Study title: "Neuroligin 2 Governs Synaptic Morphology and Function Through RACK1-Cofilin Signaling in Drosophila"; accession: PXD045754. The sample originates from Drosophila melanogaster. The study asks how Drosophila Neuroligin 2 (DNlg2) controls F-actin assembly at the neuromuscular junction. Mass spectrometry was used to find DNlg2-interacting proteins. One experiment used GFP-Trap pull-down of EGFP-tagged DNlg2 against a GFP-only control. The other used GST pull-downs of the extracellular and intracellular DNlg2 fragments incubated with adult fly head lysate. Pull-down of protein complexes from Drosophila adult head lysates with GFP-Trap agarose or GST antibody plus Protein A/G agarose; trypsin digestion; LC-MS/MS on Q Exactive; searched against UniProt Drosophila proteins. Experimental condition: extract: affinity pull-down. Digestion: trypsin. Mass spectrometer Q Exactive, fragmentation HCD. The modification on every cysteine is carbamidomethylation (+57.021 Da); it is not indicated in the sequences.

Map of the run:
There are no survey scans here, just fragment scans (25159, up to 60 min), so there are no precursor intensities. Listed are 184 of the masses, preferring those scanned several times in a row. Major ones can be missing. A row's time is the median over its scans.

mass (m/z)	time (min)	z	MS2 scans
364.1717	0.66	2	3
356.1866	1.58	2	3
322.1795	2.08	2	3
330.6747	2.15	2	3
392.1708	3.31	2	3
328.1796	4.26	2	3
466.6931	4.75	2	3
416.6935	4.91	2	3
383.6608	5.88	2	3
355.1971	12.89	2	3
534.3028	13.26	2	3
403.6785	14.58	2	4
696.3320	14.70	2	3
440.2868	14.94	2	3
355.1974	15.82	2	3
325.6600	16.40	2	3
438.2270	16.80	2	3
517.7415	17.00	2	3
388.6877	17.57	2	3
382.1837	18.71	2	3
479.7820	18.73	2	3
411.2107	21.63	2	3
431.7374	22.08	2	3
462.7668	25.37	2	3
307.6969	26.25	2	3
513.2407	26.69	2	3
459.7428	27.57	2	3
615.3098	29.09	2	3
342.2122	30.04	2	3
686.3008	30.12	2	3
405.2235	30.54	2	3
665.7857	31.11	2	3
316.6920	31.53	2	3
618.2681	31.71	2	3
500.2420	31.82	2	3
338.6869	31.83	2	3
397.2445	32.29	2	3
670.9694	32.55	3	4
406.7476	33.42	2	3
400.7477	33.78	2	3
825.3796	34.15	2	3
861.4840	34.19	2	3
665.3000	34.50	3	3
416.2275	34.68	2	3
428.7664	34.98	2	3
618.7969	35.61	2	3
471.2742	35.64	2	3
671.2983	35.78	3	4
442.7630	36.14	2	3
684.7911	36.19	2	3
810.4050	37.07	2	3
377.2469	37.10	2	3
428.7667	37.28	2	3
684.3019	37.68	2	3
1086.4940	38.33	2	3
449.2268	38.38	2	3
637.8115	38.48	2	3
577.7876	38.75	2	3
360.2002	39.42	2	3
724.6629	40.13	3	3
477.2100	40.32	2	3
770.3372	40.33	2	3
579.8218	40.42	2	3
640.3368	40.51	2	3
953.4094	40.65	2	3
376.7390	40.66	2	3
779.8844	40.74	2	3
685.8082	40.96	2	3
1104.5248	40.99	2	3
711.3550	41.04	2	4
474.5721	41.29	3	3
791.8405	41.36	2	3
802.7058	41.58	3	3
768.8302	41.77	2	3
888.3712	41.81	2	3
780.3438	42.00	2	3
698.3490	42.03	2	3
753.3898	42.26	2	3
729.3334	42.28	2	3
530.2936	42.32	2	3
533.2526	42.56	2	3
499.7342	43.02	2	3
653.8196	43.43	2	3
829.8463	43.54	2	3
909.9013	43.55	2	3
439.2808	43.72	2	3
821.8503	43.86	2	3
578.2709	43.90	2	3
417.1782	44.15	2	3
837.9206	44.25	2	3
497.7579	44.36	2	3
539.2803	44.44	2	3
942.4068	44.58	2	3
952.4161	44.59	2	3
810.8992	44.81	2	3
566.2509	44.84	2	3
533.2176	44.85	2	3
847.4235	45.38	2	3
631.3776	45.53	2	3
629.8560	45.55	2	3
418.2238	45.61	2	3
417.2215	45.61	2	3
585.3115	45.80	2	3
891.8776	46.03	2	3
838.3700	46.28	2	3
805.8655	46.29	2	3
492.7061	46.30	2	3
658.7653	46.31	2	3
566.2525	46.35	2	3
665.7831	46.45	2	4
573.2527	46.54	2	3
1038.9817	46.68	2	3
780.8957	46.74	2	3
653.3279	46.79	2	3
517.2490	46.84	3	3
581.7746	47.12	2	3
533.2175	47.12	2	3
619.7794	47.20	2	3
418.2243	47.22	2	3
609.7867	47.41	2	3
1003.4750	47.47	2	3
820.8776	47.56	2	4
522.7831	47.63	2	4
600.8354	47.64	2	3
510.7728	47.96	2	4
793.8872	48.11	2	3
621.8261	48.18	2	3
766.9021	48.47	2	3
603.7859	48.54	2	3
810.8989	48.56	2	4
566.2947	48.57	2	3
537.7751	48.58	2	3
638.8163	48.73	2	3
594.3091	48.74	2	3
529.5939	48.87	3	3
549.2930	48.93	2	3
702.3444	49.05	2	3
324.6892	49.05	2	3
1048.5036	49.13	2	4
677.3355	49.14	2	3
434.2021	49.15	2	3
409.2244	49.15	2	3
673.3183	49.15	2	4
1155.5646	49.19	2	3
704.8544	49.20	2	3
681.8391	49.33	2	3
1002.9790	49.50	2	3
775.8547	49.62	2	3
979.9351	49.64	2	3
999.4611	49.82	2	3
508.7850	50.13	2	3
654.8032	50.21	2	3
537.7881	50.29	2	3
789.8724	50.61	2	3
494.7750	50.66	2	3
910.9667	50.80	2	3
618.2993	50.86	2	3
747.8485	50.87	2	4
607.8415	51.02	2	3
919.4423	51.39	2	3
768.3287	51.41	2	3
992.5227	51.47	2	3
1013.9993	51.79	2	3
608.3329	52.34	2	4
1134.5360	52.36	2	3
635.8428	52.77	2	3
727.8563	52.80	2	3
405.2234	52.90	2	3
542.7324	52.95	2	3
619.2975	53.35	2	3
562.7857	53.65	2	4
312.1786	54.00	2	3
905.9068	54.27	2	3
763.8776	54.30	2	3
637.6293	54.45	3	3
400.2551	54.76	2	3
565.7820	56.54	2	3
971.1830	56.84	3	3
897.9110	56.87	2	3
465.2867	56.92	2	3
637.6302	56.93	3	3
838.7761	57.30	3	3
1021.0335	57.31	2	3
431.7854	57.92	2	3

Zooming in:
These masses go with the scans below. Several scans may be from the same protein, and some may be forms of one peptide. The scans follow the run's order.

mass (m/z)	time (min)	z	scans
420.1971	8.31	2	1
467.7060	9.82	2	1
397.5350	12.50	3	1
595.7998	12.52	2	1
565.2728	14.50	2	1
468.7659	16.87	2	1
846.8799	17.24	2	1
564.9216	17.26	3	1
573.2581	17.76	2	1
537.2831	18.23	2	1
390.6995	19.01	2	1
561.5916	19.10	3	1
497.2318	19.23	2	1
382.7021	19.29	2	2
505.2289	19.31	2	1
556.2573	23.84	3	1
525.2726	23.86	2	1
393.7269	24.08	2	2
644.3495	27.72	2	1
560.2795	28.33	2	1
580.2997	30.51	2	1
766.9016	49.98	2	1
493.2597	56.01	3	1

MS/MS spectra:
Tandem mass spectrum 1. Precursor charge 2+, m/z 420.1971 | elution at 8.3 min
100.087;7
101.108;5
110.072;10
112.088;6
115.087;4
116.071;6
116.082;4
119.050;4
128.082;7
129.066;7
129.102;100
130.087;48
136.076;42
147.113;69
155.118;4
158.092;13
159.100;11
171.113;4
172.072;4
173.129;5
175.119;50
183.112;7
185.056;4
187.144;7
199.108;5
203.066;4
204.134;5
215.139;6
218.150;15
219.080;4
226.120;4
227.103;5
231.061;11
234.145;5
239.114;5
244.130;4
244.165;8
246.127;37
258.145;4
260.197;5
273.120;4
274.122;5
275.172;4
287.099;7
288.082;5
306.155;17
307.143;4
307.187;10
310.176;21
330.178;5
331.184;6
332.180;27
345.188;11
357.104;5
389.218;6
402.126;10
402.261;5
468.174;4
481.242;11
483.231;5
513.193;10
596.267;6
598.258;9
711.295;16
Peak labels: 147.11: y1 +K, 310.18: y2 +Y, 481.24: y4 +GN, 596.27: y5 +D, 711.30: y6 +D, 244.13: b2 +KD, 129.10: y1-H2O, 130.09: y1-NH3, 226.12: b2-H2O, 227.10: b2-NH3, 513.19: b5-NH3, 101.11: a1, 287.10: internal-DGN, 288.08: internal-DDG, 402.13: internal-DDGN, 136.08: Y immonium
First choice: KDDGNYK
Estimated confidence: almost certain, 99%

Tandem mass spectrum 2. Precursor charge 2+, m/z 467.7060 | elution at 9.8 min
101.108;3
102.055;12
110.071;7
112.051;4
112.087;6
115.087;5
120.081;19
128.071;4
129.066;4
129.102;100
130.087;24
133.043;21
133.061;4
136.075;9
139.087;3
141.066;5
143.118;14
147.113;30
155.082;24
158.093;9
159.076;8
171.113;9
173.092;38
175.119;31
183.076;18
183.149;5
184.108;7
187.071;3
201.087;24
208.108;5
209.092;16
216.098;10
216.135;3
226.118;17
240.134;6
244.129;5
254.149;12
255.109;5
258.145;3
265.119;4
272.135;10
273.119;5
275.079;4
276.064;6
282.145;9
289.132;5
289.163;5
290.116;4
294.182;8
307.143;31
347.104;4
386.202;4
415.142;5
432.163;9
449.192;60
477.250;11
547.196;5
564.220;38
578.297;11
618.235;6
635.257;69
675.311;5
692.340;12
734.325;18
Peak labels: 175.12: y1 +R, 289.16: y2 +N, 449.19: y3 +C, 564.22: y4 +D, 635.26: y5 +A, 734.33: y6 +V, 201.09: b2 +EA, 158.09: y1-NH3, 272.14: y2-NH3, 432.16: y3-NH3, 547.20: y4-NH3, 618.24: y5-NH3, 183.08: b2-H2O, 282.15: b3-H2O, 102.06: a1, 173.09: a2, 143.12: internal-AV-CO, 159.08: internal-AD-CO, 171.11: internal-AV, 187.07: internal-AD, 275.08: internal-CN, 276.06: internal-DC, 347.10: internal-ADC, 112.09: R-NH3 immonium, 133.04: C(cam) immonium
First choice: EAVADCNR
Estimated confidence: almost certain, 99%

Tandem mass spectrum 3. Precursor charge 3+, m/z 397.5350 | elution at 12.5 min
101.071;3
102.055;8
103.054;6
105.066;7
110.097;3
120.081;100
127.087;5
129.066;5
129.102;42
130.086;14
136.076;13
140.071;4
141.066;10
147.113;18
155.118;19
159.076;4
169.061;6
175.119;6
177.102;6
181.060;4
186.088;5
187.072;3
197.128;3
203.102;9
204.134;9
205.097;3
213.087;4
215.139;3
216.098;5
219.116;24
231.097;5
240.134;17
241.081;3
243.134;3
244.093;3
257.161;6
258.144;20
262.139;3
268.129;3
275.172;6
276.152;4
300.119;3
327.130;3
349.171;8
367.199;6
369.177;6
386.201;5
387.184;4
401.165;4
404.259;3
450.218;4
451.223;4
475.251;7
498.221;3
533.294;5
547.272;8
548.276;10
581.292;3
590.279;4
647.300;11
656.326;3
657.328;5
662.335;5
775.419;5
Peak labels: 147.11: y1 +K, 276.15: y2 +E, 533.29: y4 +EK, 662.34: y5 +E, 775.42: y6 +L, 186.09: b2 +AN, 129.10: y1-H2O, 130.09: y1-NH3, 258.14: y2-H2O, 169.06: b2-NH3, 102.06: E immonium
First choice: ANTELEEKEK
Estimated confidence: almost certain, 99%

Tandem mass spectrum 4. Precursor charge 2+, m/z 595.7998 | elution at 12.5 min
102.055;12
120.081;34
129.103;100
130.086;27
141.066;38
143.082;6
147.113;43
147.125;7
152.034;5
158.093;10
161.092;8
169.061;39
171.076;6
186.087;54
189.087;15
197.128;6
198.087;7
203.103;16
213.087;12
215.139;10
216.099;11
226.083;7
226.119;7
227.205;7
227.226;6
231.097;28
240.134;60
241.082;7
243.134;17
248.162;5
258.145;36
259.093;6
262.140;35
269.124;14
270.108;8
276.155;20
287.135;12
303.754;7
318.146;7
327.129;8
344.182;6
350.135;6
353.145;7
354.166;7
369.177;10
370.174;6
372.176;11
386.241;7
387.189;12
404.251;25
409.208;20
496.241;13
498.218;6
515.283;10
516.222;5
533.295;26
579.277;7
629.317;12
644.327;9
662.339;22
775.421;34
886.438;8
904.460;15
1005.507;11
The same neutral mass as scan 3, at another charge and at about the same time. The peaks in common include that scan's b2, y1, y2, y4, y5 and y6.
Peak labels: 147.11: y1 +K, 276.16: y2 +E, 404.25: y3 +K, 533.30: y4 +E, 662.34: y5 +E, 775.42: y6 +L, 904.46: y7 +E, 1005.51: y8 +T, 186.09: b2 +AN, 287.14: b3 +T, 129.10: y1-H2O, 130.09: y1-NH3, 258.15: y2-H2O, 386.24: y3-H2O, 515.28: y4-H2O, 644.33: y5-H2O, 169.06: b2-NH3, 269.12: b3-H2O, 270.11: b3-NH3, 158.09: a2, 198.09: internal-NT-H2O, 203.10: internal-TE-CO, 213.09: internal-TE-H2O, 215.14: internal-EL-CO, 216.10: internal-NT, 231.10: internal-TE, 241.08: internal-EE-H2O, 243.13: internal-EL, 259.09: internal-EE, 344.18: internal-TEL, 354.17: internal-ELE-H2O, 369.18: internal-EEK-H2O, 372.18: internal-ELE, 387.19: internal-EEK, 102.06: E immonium
First choice: ANTELEEKEK
Estimated confidence: almost certain, 99%

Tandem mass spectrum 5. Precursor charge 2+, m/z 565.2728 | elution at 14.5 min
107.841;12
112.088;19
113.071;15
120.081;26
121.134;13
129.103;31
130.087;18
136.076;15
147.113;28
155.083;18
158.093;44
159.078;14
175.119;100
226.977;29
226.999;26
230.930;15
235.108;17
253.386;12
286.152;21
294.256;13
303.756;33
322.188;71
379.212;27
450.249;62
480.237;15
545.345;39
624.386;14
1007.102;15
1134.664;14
Peak labels: -
First choice: no peptide assigned

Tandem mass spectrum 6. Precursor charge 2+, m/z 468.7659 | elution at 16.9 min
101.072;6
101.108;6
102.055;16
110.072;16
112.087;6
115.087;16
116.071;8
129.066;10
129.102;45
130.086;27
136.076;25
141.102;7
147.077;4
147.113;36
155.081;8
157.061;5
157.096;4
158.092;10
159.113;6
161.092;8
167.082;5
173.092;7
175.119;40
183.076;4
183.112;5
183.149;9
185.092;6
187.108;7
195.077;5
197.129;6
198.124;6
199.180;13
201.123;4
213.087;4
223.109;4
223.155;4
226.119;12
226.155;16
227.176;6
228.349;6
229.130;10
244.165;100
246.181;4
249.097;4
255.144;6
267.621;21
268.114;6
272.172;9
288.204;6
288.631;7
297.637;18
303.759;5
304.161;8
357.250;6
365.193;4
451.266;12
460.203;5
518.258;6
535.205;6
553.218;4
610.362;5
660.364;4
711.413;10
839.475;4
Peak labels: 175.12: y1 +R, 610.36: y6, 711.41: y7 +T, 839.48: y8 +Q, 226.12: b2 +PQ, 158.09: y1-NH3, 451.27: y4-NH3, 198.12: a2, 101.07: Q immonium, 112.09: R-NH3 immonium
First choice: PQTAAPPVR
Estimated confidence: more likely than not, 80%

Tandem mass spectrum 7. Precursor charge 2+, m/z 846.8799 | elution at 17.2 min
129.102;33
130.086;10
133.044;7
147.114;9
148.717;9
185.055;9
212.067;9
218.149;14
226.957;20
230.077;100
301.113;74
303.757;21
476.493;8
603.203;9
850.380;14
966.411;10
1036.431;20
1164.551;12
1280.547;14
Peak labels: 147.11: y1 +K, 218.15: y2 +A, 850.38: y7, 1036.43: y9 +AD, 1164.55: y10 +K, 230.08: b2 +DN, 301.11: b3 +A, 129.10: y1-H2O, 130.09: y1-NH3, 212.07: b2-H2O, 133.04: C(cam) immonium
First choice: DNAIDKADTCENQAK
Estimated confidence: almost certain, 99%

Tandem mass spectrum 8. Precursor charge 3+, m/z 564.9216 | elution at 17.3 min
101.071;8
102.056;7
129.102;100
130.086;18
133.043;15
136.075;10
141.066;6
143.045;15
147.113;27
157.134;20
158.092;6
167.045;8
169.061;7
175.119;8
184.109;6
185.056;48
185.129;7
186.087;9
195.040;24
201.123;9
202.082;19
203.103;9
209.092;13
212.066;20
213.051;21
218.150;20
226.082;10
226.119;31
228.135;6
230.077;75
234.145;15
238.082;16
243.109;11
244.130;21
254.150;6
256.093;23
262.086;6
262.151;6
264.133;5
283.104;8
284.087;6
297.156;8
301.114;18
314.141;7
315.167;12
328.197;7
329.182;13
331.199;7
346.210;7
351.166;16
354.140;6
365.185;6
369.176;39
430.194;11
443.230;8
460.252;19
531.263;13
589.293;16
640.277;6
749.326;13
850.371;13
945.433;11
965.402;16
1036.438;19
The same neutral mass as scan 7, in a different charge state and at about the same time. Recurring here: that scan's b2, b3, y1, y2, y7 and y9.
Peak labels: 147.11: y1 +K, 218.15: y2 +A, 346.21: y3 +Q, 460.25: y4 +N, 589.29: y5 +E, 749.33: y6 +C, 850.37: y7 +T, 965.40: y8 +D, 1036.44: y9 +A, 640.28: y11²⁺ +DK, 230.08: b2 +DN, 301.11: b3 +A, 129.10: y1-H2O, 130.09: y1-NH3, 201.12: y2-NH3, 328.20: y3-H2O, 329.18: y3-NH3, 443.23: y4-NH3, 212.07: b2-H2O, 213.05: b2-NH3, 283.10: b3-H2O, 284.09: b3-NH3, 202.08: a2, 315.17: internal-DKA, 430.19: internal-DKAD, 101.07: Q immonium, 102.06: E immonium, 133.04: C(cam) immonium
First choice: DNAIDKADTCENQAK
Estimated confidence: almost certain, 99%

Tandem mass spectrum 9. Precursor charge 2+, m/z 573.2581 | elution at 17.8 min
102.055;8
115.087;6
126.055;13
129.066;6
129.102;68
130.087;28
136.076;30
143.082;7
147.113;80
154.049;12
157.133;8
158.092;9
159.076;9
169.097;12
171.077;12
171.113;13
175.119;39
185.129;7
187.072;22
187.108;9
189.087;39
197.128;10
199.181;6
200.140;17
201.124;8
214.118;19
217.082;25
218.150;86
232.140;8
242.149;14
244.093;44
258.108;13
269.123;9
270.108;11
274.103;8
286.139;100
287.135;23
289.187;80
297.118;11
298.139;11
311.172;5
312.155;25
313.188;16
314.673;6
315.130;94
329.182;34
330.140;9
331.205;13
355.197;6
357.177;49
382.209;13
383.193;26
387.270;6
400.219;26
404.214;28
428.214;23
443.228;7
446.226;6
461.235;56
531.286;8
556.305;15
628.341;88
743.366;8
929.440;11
Peak labels: 175.12: y1 +R, 232.14: y2 +G, 331.21: y3 +V, 531.29: y5 +AE, 628.34: y6 +P, 314.67: y6²⁺, 743.37: y7 +D, 929.44: y9 +GE, 217.08: b2 +SE, 274.10: b3 +G, 158.09: y1-NH3, 443.23: y4-NH3, 189.09: a2, 102.06: E immonium
First choice: SEGEDPAEVGR
Estimated confidence: almost certain, 99%

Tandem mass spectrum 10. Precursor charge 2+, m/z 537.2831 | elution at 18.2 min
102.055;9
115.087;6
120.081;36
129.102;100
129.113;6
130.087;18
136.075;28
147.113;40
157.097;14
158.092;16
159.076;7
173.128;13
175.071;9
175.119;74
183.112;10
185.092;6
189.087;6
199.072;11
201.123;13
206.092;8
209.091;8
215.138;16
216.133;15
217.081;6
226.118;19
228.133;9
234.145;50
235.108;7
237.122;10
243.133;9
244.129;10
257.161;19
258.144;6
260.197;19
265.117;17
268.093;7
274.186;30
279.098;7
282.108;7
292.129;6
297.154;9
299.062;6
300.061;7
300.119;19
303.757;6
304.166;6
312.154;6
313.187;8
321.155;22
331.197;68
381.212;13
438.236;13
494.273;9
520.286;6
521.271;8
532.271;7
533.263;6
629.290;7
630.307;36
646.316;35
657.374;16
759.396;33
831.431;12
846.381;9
Peak labels: 175.12: y1 +R, 274.19: y2 +V, 532.27: y4 +EE, 646.32: y5 +N, 759.40: y6 +L, 158.09: y1-NH3, 257.16: y2-NH3, 629.29: y5-NH3, 297.15: b3-H2O, 159.08: a2, 102.06: E immonium, 129.11: R immonium
First choice: ADKLNEEVR
Estimated confidence: almost certain, 99%

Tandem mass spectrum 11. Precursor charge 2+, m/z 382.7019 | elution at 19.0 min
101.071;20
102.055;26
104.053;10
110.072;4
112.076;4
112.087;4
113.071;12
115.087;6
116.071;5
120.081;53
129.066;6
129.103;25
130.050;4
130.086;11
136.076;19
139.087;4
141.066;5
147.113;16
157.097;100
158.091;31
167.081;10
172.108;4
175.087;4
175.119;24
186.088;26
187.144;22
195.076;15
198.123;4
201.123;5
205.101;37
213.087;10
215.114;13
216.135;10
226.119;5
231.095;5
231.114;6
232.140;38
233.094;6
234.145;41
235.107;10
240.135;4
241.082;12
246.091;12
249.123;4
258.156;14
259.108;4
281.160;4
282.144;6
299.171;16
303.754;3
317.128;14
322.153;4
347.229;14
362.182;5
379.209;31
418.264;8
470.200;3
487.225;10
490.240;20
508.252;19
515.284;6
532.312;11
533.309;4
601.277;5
Peak labels: 147.11: y1 +K, 234.15: y2 +S, 347.23: y3 +L, 418.26: y4 +A, 532.31: y5 +N, 233.09: b2 +TM, 129.10: y1-H2O, 130.09: y1-NH3, 216.14: y2-H2O, 201.12: y4-NH3²⁺, 515.28: y5-NH3, 205.10: a2, 299.17: internal-NAL, 317.13: internal-MNA, 104.05: M immonium
First choice: TMNALSK
Estimated confidence: almost certain, 99%

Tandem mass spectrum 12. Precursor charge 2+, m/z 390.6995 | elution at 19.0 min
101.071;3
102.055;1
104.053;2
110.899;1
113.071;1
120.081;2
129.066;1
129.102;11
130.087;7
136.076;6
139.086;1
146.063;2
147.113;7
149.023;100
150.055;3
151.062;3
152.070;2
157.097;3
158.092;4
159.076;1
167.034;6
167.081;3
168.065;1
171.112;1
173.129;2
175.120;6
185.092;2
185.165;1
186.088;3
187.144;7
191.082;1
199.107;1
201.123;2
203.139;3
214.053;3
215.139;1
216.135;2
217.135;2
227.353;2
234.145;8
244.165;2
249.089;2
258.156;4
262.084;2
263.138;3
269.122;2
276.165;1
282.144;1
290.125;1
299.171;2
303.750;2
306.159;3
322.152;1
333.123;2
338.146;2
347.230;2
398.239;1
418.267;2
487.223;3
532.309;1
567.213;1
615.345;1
Against scan 11, the neutral mass is about 16.00 Da heavier. Recurring here: that scan's y1, y2, y3, y4 and y5. Shifted by that mass: that scan's b2 to 249.09.
Peak labels: 147.11: y1 +K, 234.15: y2 +S, 347.23: y3 +L, 418.27: y4 +A, 532.31: y5 +N, 249.09: b2 +TM(ox), 129.10: y1-H2O, 130.09: y1-NH3, 216.14: y2-H2O, 201.12: y4-NH3²⁺, 615.35: y6-CH4SO, 185.09: b2-CH4SO, 104.05: M immonium
First choice: TM(ox)NALSK
Estimated confidence: highly likely, 90%

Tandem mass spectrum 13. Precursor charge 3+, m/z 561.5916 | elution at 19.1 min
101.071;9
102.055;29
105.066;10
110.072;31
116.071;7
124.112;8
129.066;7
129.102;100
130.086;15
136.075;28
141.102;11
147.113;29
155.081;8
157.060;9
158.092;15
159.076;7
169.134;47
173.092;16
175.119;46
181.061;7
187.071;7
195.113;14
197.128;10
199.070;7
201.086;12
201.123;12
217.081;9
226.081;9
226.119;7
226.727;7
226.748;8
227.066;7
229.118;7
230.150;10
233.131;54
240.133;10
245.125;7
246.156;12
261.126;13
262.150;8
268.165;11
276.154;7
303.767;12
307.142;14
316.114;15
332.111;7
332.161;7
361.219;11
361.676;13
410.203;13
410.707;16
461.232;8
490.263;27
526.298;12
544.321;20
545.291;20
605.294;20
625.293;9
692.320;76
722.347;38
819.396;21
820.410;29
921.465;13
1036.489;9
Peak labels: 175.12: y1 +R, 262.15: y2 +S, 361.22: y3 +V, 490.26: y4 +E, 605.29: y5 +D, 692.32: y6 +S, 820.41: y7 +K, 410.71: y7²⁺, 921.47: y8 +T, 461.23: y8²⁺, 1036.49: y9 +D, 261.13: b2 +M(ox)L, 332.16: b3 +A, 158.09: y1-NH3, 245.13: y2-NH3, 197.13: b2-CH4SO, 268.17: b3-CH4SO, 233.13: a2, 316.11: internal-AED, 332.11: internal-SDE, 102.06: E immonium
First choice: M(ox)LAEDADTKSDEVSR
Estimated confidence: almost certain, 99%

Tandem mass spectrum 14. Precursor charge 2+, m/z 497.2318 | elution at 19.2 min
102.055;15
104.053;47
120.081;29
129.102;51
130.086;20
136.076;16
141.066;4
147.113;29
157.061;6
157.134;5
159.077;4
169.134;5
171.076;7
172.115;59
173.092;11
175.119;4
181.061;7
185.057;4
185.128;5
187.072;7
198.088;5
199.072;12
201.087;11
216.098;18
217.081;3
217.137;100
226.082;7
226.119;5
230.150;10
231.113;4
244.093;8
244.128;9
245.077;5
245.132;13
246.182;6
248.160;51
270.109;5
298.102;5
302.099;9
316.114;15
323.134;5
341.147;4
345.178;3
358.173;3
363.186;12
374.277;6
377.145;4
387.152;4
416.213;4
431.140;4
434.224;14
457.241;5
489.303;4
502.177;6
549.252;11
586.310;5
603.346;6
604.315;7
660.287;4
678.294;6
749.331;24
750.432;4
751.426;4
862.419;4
Peak labels: 147.11: y1 +K, 248.16: y2 +T, 363.19: y3 +D, 434.22: y4 +A, 549.25: y5 +D, 678.29: y6 +E, 749.33: y7 +A, 862.42: y8 +L, 245.13: b2 +ML, 129.10: y1-H2O, 130.09: y1-NH3, 230.15: y2-H2O, 345.18: y3-H2O, 416.21: y4-H2O, 660.29: y6-H2O, 217.14: a2, 157.13: internal-LA-CO, 159.08: internal-DA-CO, 173.09: internal-AE-CO, 185.13: internal-LA, 187.07: internal-DA, 199.07: internal-DT-H2O, 201.09: internal-AE, 217.08: internal-DT, 245.08: internal-ED, 298.10: internal-AED-H2O, 302.10: internal-DAD, 316.11: internal-AED, 387.15: internal-AEDA, 431.14: internal-EDAD, 102.06: E immonium, 104.05: M immonium
First choice: MLAEDADTK
Estimated confidence: almost certain, 99%

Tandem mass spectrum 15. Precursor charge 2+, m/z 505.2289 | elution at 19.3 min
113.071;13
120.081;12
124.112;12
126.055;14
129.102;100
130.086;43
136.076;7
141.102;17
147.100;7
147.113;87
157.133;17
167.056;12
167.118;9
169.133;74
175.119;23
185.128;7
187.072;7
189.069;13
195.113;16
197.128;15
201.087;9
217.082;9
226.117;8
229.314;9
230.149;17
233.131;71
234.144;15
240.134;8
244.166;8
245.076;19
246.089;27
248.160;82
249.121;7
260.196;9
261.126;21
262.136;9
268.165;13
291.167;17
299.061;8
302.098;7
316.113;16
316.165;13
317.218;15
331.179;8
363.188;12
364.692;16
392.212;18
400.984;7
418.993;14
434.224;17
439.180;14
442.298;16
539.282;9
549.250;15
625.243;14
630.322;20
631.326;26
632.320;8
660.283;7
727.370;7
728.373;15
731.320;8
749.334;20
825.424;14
Against scan 14, the neutral mass is about 15.99 Da heavier. Recurring here: that scan's y1, y2, y3, y4, y5 and y7. Shifted by that mass: that scan's b2 to 261.13.
Peak labels: 147.11: y1 +K, 248.16: y2 +T, 363.19: y3 +D, 434.22: y4 +A, 549.25: y5 +D, 749.33: y7 +AE, 261.13: b2 +M(ox)L, 129.10: y1-H2O, 130.09: y1-NH3, 230.15: y2-H2O, 660.28: y6-H2O, 731.32: y7-H2O, 197.13: b2-CH4SO, 268.17: b3-CH4SO, 233.13: a2, 302.10: internal-DAD, 316.11: internal-AED
First choice: M(ox)LAEDADTK
Estimated confidence: almost certain, 99%

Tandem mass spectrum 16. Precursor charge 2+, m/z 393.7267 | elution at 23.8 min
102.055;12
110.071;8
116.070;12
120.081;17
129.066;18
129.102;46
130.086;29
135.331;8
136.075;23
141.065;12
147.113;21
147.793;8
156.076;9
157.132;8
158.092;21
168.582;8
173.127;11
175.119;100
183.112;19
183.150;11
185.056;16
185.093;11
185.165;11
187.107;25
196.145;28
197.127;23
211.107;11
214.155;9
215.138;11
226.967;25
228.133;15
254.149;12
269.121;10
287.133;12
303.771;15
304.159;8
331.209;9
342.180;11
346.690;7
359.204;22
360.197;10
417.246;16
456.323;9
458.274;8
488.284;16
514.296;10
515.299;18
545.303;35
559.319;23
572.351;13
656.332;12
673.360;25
Peak labels: 175.12: y1 +R, 304.16: y2 +E, 417.25: y3 +L, 488.28: y4 +A, 559.32: y5 +A, 673.36: y6 +N, 228.13: b2 +LN, 158.09: y1-NH3, 287.13: y2-NH3, 656.33: y6-NH3, 211.11: b2-NH3, 102.06: E immonium
First choice: LNAALER
Estimated confidence: almost certain, 99%

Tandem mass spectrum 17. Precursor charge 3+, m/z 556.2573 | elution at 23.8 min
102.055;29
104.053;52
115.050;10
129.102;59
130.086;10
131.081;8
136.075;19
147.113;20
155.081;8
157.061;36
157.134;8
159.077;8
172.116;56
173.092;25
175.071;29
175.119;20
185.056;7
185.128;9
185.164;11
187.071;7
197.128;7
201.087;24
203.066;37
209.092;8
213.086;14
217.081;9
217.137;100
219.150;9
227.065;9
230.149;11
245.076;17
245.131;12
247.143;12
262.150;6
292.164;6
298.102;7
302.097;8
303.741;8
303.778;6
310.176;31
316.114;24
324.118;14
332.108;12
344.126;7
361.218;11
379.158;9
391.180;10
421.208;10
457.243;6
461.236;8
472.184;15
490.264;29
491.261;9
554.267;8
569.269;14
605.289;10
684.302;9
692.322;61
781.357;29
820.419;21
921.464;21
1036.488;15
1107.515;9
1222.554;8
Relative to scan 13, the neutral mass is about 16.00 Da lighter. Recurring here: that scan's y3, y4, y5, y6, y7, y8, y8²⁺ and y9. Shifted by that mass: scan 13's b2 to 245.13.
Peak labels: 175.12: y1 +R, 262.15: y2 +S, 361.22: y3 +V, 490.26: y4 +E, 605.29: y5 +D, 692.32: y6 +S, 820.42: y7 +K, 921.46: y8 +T, 461.24: y8²⁺, 1036.49: y9 +D, 1107.52: y10 +A, 554.27: y10²⁺, 1222.55: y11 +D, 245.13: b2 +ML, 217.14: a2, 298.10: internal-AED-H2O, 302.10: internal-DAD, 316.11: internal-AED, 332.11: internal-SDE, 102.06: E immonium, 104.05: M immonium
First choice: MLAEDADTKSDEVSR
Estimated confidence: almost certain, 99%

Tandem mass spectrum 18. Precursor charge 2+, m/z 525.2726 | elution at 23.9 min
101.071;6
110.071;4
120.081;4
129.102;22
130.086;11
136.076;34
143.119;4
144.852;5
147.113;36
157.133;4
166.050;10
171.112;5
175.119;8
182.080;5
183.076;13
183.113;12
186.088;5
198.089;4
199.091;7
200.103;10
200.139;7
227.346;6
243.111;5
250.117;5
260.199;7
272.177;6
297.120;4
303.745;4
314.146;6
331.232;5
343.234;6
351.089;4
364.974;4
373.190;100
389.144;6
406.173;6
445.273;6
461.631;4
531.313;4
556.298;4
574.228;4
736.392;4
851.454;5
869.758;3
Peak labels: 147.11: y1 +K, 260.20: y2 +L, 331.23: y3 +A, 445.27: y4 +N, 736.39: y6 +YQ, 200.10: b2 +AQ, 314.15: b3 +N, 129.10: y1-H2O, 130.09: y1-NH3, 556.30: y5-NH3, 183.08: b2-NH3, 297.12: b3-NH3, 406.17: internal-QNY, 101.07: Q immonium, 136.08: Y immonium
First choice: AQNYQNALK
Estimated confidence: almost certain, 99%

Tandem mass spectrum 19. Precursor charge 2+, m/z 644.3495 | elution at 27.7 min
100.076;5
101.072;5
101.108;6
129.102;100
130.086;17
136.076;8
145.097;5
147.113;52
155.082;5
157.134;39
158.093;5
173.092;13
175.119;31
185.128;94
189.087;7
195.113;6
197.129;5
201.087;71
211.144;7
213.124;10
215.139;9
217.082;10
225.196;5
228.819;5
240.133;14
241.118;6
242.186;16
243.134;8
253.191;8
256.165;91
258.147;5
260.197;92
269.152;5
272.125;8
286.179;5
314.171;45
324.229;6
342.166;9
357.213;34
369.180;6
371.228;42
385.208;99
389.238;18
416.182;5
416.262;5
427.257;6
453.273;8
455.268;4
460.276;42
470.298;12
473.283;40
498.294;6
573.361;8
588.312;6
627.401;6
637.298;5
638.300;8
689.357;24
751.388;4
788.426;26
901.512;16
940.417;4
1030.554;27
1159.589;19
Peak labels: 175.12: y1 +R, 473.28: y4 +QAV, 588.31: y5 +D, 689.36: y6 +T, 788.43: y7 +V, 901.51: y8 +L, 1030.55: y9 +E, 1159.59: y10 +E, 258.15: b2 +KE, 158.09: y1-NH3, 240.13: b2-H2O, 241.12: b2-NH3, 369.18: b3-H2O, 101.11: a1, 101.07: Q immonium
First choice: KEELVTDQAVR
Estimated confidence: almost certain, 99%

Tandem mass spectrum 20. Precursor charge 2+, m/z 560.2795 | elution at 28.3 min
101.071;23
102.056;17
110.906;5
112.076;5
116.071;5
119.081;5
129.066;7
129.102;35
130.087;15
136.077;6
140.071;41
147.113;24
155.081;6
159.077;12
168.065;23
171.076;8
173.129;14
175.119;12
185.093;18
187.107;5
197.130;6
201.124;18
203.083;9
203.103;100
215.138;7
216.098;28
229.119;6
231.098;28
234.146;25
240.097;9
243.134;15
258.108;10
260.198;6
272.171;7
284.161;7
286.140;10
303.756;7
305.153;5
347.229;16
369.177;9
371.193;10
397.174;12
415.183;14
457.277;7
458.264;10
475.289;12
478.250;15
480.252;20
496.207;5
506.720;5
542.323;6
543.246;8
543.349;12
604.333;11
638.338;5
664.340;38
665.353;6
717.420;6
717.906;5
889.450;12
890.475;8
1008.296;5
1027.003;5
Peak labels: 147.11: y1 +K, 234.15: y2 +S, 347.23: y3 +I, 475.29: y4 +Q, 604.33: y5 +E, 717.42: y6 +L, 231.10: b2 +TE, 129.10: y1-H2O, 130.09: y1-NH3, 457.28: y4-H2O, 458.26: y4-NH3, 203.10: a2, 286.14: internal-GDL, 371.19: internal-LEQ, 415.18: internal-EGDL, 101.07: Q immonium, 102.06: E immonium
First choice: TEGDLEQISK
Estimated confidence: almost certain, 99%

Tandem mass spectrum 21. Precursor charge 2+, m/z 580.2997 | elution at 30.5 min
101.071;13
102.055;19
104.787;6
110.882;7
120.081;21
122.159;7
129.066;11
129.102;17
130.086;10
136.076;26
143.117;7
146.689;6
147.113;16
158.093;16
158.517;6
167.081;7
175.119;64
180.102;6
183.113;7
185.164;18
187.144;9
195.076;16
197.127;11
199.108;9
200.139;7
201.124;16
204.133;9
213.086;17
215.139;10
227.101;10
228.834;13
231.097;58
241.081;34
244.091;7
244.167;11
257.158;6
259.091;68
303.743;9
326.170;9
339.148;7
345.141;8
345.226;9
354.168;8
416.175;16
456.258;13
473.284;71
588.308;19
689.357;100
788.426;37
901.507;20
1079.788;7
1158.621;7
Compared with scan 19, this peptide measures about 128.10 Da lighter. The peaks in common include that scan's y1, y4, y5, y6, y7 and y8.
Peak labels: 175.12: y1 +R, 345.23: y3 +AV, 473.28: y4 +Q, 588.31: y5 +D, 689.36: y6 +T, 788.43: y7 +V, 901.51: y8 +L, 259.09: b2 +EE, 158.09: y1-NH3, 257.16: y2-NH3, 456.26: y4-NH3, 241.08: b2-H2O, 354.17: b3-H2O, 102.06: a1, 231.10: a2, 183.11: internal-VT-H2O, 201.12: internal-VT, 244.09: internal-DQ, 345.14: internal-TDQ, 416.18: internal-TDQA, 101.07: Q immonium
First choice: EELVTDQAVR
Estimated confidence: almost certain, 99%

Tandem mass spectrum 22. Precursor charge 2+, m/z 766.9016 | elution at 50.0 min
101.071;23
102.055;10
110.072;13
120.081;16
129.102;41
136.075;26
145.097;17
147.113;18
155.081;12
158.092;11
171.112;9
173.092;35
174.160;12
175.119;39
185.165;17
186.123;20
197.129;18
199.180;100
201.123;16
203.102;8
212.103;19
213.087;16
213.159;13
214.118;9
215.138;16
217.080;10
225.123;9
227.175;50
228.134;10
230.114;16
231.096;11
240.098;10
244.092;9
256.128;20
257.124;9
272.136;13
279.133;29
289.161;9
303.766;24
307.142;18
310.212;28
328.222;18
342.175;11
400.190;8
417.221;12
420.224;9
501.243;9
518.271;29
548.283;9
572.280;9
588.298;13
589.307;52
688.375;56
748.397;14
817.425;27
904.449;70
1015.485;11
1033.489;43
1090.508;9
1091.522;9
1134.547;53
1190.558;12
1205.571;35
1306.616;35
Peak labels: 175.12: y1 +R, 289.16: y2 +N, 417.22: y3 +Q, 518.27: y4 +T, 589.31: y5 +A, 688.38: y6 +V, 817.43: y7 +E, 904.45: y8 +S, 1033.49: y9 +E, 1134.55: y10 +T, 1205.57: y11 +A, 1306.62: y12 +T, 227.18: b2 +LL, 328.22: b3 +T, 158.09: y1-NH3, 272.14: y2-NH3, 400.19: y3-NH3, 501.24: y4-NH3, 572.28: y5-NH3, 1015.49: y9-H2O, 310.21: b3-H2O, 199.18: a2, 145.10: internal-TA-CO, 155.08: internal-TA-H2O, 171.11: internal-VA, 173.09: internal-TA, 197.13: internal-LT-H2O, 203.10: internal-TE-CO, 212.10: internal-TQ-H2O, 213.09: internal-TE-H2O, 215.14: internal-LT, 217.08: internal-ES, 230.11: internal-TQ, 231.10: internal-TE, 101.07: Q immonium, 102.06: E immonium
First choice: LLTATESEVATQNR
Estimated confidence: almost certain, 99%

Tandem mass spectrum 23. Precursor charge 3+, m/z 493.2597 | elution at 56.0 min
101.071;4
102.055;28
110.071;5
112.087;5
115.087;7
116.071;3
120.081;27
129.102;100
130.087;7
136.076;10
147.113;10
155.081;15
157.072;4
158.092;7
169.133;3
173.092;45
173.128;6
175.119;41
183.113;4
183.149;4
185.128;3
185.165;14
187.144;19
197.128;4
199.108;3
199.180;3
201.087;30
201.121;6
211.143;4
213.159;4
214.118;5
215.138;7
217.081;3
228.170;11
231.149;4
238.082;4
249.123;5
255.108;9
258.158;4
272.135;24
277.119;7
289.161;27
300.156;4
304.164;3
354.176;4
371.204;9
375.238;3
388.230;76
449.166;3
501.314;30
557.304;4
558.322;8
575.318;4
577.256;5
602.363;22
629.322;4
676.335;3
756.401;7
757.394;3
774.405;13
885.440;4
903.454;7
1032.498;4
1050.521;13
Peak labels: 175.12: y1 +R, 289.16: y2 +N, 388.23: y3 +V, 501.31: y4 +L, 602.36: y5 +T, 774.41: y7 +GD, 903.45: y8 +E, 1050.52: y9 +F, 201.09: b2 +AE, 300.16: b3 +V, 575.32: b5 +KF, 158.09: y1-NH3, 272.14: y2-NH3, 371.20: y3-NH3, 756.40: y7-H2O, 885.44: y8-H2O, 557.30: b5-H2O, 173.09: a2, 185.17: internal-LV-CO, 187.14: internal-TL-CO, 197.13: internal-TL-H2O, 213.16: internal-LV, 214.12: internal-VN, 215.14: internal-TL, 217.08: internal-DT, 228.17: internal-VK, 249.12: internal-FE-CO, 277.12: internal-FE, 375.24: internal-VKF, 449.17: internal-FEGD, 102.06: E immonium, 112.09: R-NH3 immonium, 120.08: F immonium
First choice: AEVKFEGDTLVNR
Estimated confidence: almost certain, 99%

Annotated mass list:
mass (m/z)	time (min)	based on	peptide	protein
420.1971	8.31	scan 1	KDDGNYK	GFP
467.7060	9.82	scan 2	EAVADCNR	Tpr2
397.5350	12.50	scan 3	ANTELEEKEK	Tm2
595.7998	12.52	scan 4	ANTELEEKEK	Tm2
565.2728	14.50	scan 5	unknown	-
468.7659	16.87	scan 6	PQTAAPPVR (uncertain)	Pka-R1, if the peptide is right
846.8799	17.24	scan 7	DNAIDKADTCENQAK	Tm2
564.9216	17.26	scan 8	DNAIDKADTCENQAK	Tm2
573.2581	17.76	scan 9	SEGEDPAEVGR	Pka-R1
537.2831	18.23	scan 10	ADKLNEEVR	Tm2
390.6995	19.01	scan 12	TM(ox)NALSK	Pka-R1
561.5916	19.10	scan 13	M(ox)LAEDADTKSDEVSR	Tm2
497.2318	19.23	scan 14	MLAEDADTK	Tm2
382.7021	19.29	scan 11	TMNALSK	Pka-R1
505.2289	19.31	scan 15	M(ox)LAEDADTK	Tm2
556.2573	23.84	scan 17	MLAEDADTKSDEVSR	Tm2
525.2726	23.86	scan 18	AQNYQNALK	Tpr2
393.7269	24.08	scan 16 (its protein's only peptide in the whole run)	LNAALER	Mybbp1A (rests on one peptide)
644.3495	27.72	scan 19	KEELVTDQAVR	kra
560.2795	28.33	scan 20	TEGDLEQISK	kra
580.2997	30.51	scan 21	EELVTDQAVR	kra
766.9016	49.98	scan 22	LLTATESEVATQNR	Tm2
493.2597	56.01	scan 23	AEVKFEGDTLVNR	GFP

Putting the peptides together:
- Scans 1 and 23: 2 peptides of Green fluorescent protein (GFP, P42212, Aequorea victoria). These scans cover residues 101-107 and 110-122 of its 238 residues.
- Scans 2 and 18: 2 peptides of RE69804p (Tpr2, Q8IGL2). These scans cover residues 62-70 and 333-340 of its 508 residues.
- Scans 3, 4, 7, 8, 10, 13, 14, 15, 17 and 22: 6 peptides of Tropomyosin-2 (Tm2, P09491). These scans cover residues 16-30, 36-44, 67-90 and 153-167 of its 284 residues.
- Scans 9, 11 and 12: 2 peptides of cAMP-dependent protein kinase type I regulatory subunit (Pka-R1, P16905). These scans cover residues 119-125 and 302-312 of its 376 residues. Scan 6 may belong here too.
- Scans 19, 20 and 21: 3 peptides of Protein krasavietz (kra, Q9VNE2). These scans cover residues 42-51 and 310-320 of its 422 residues.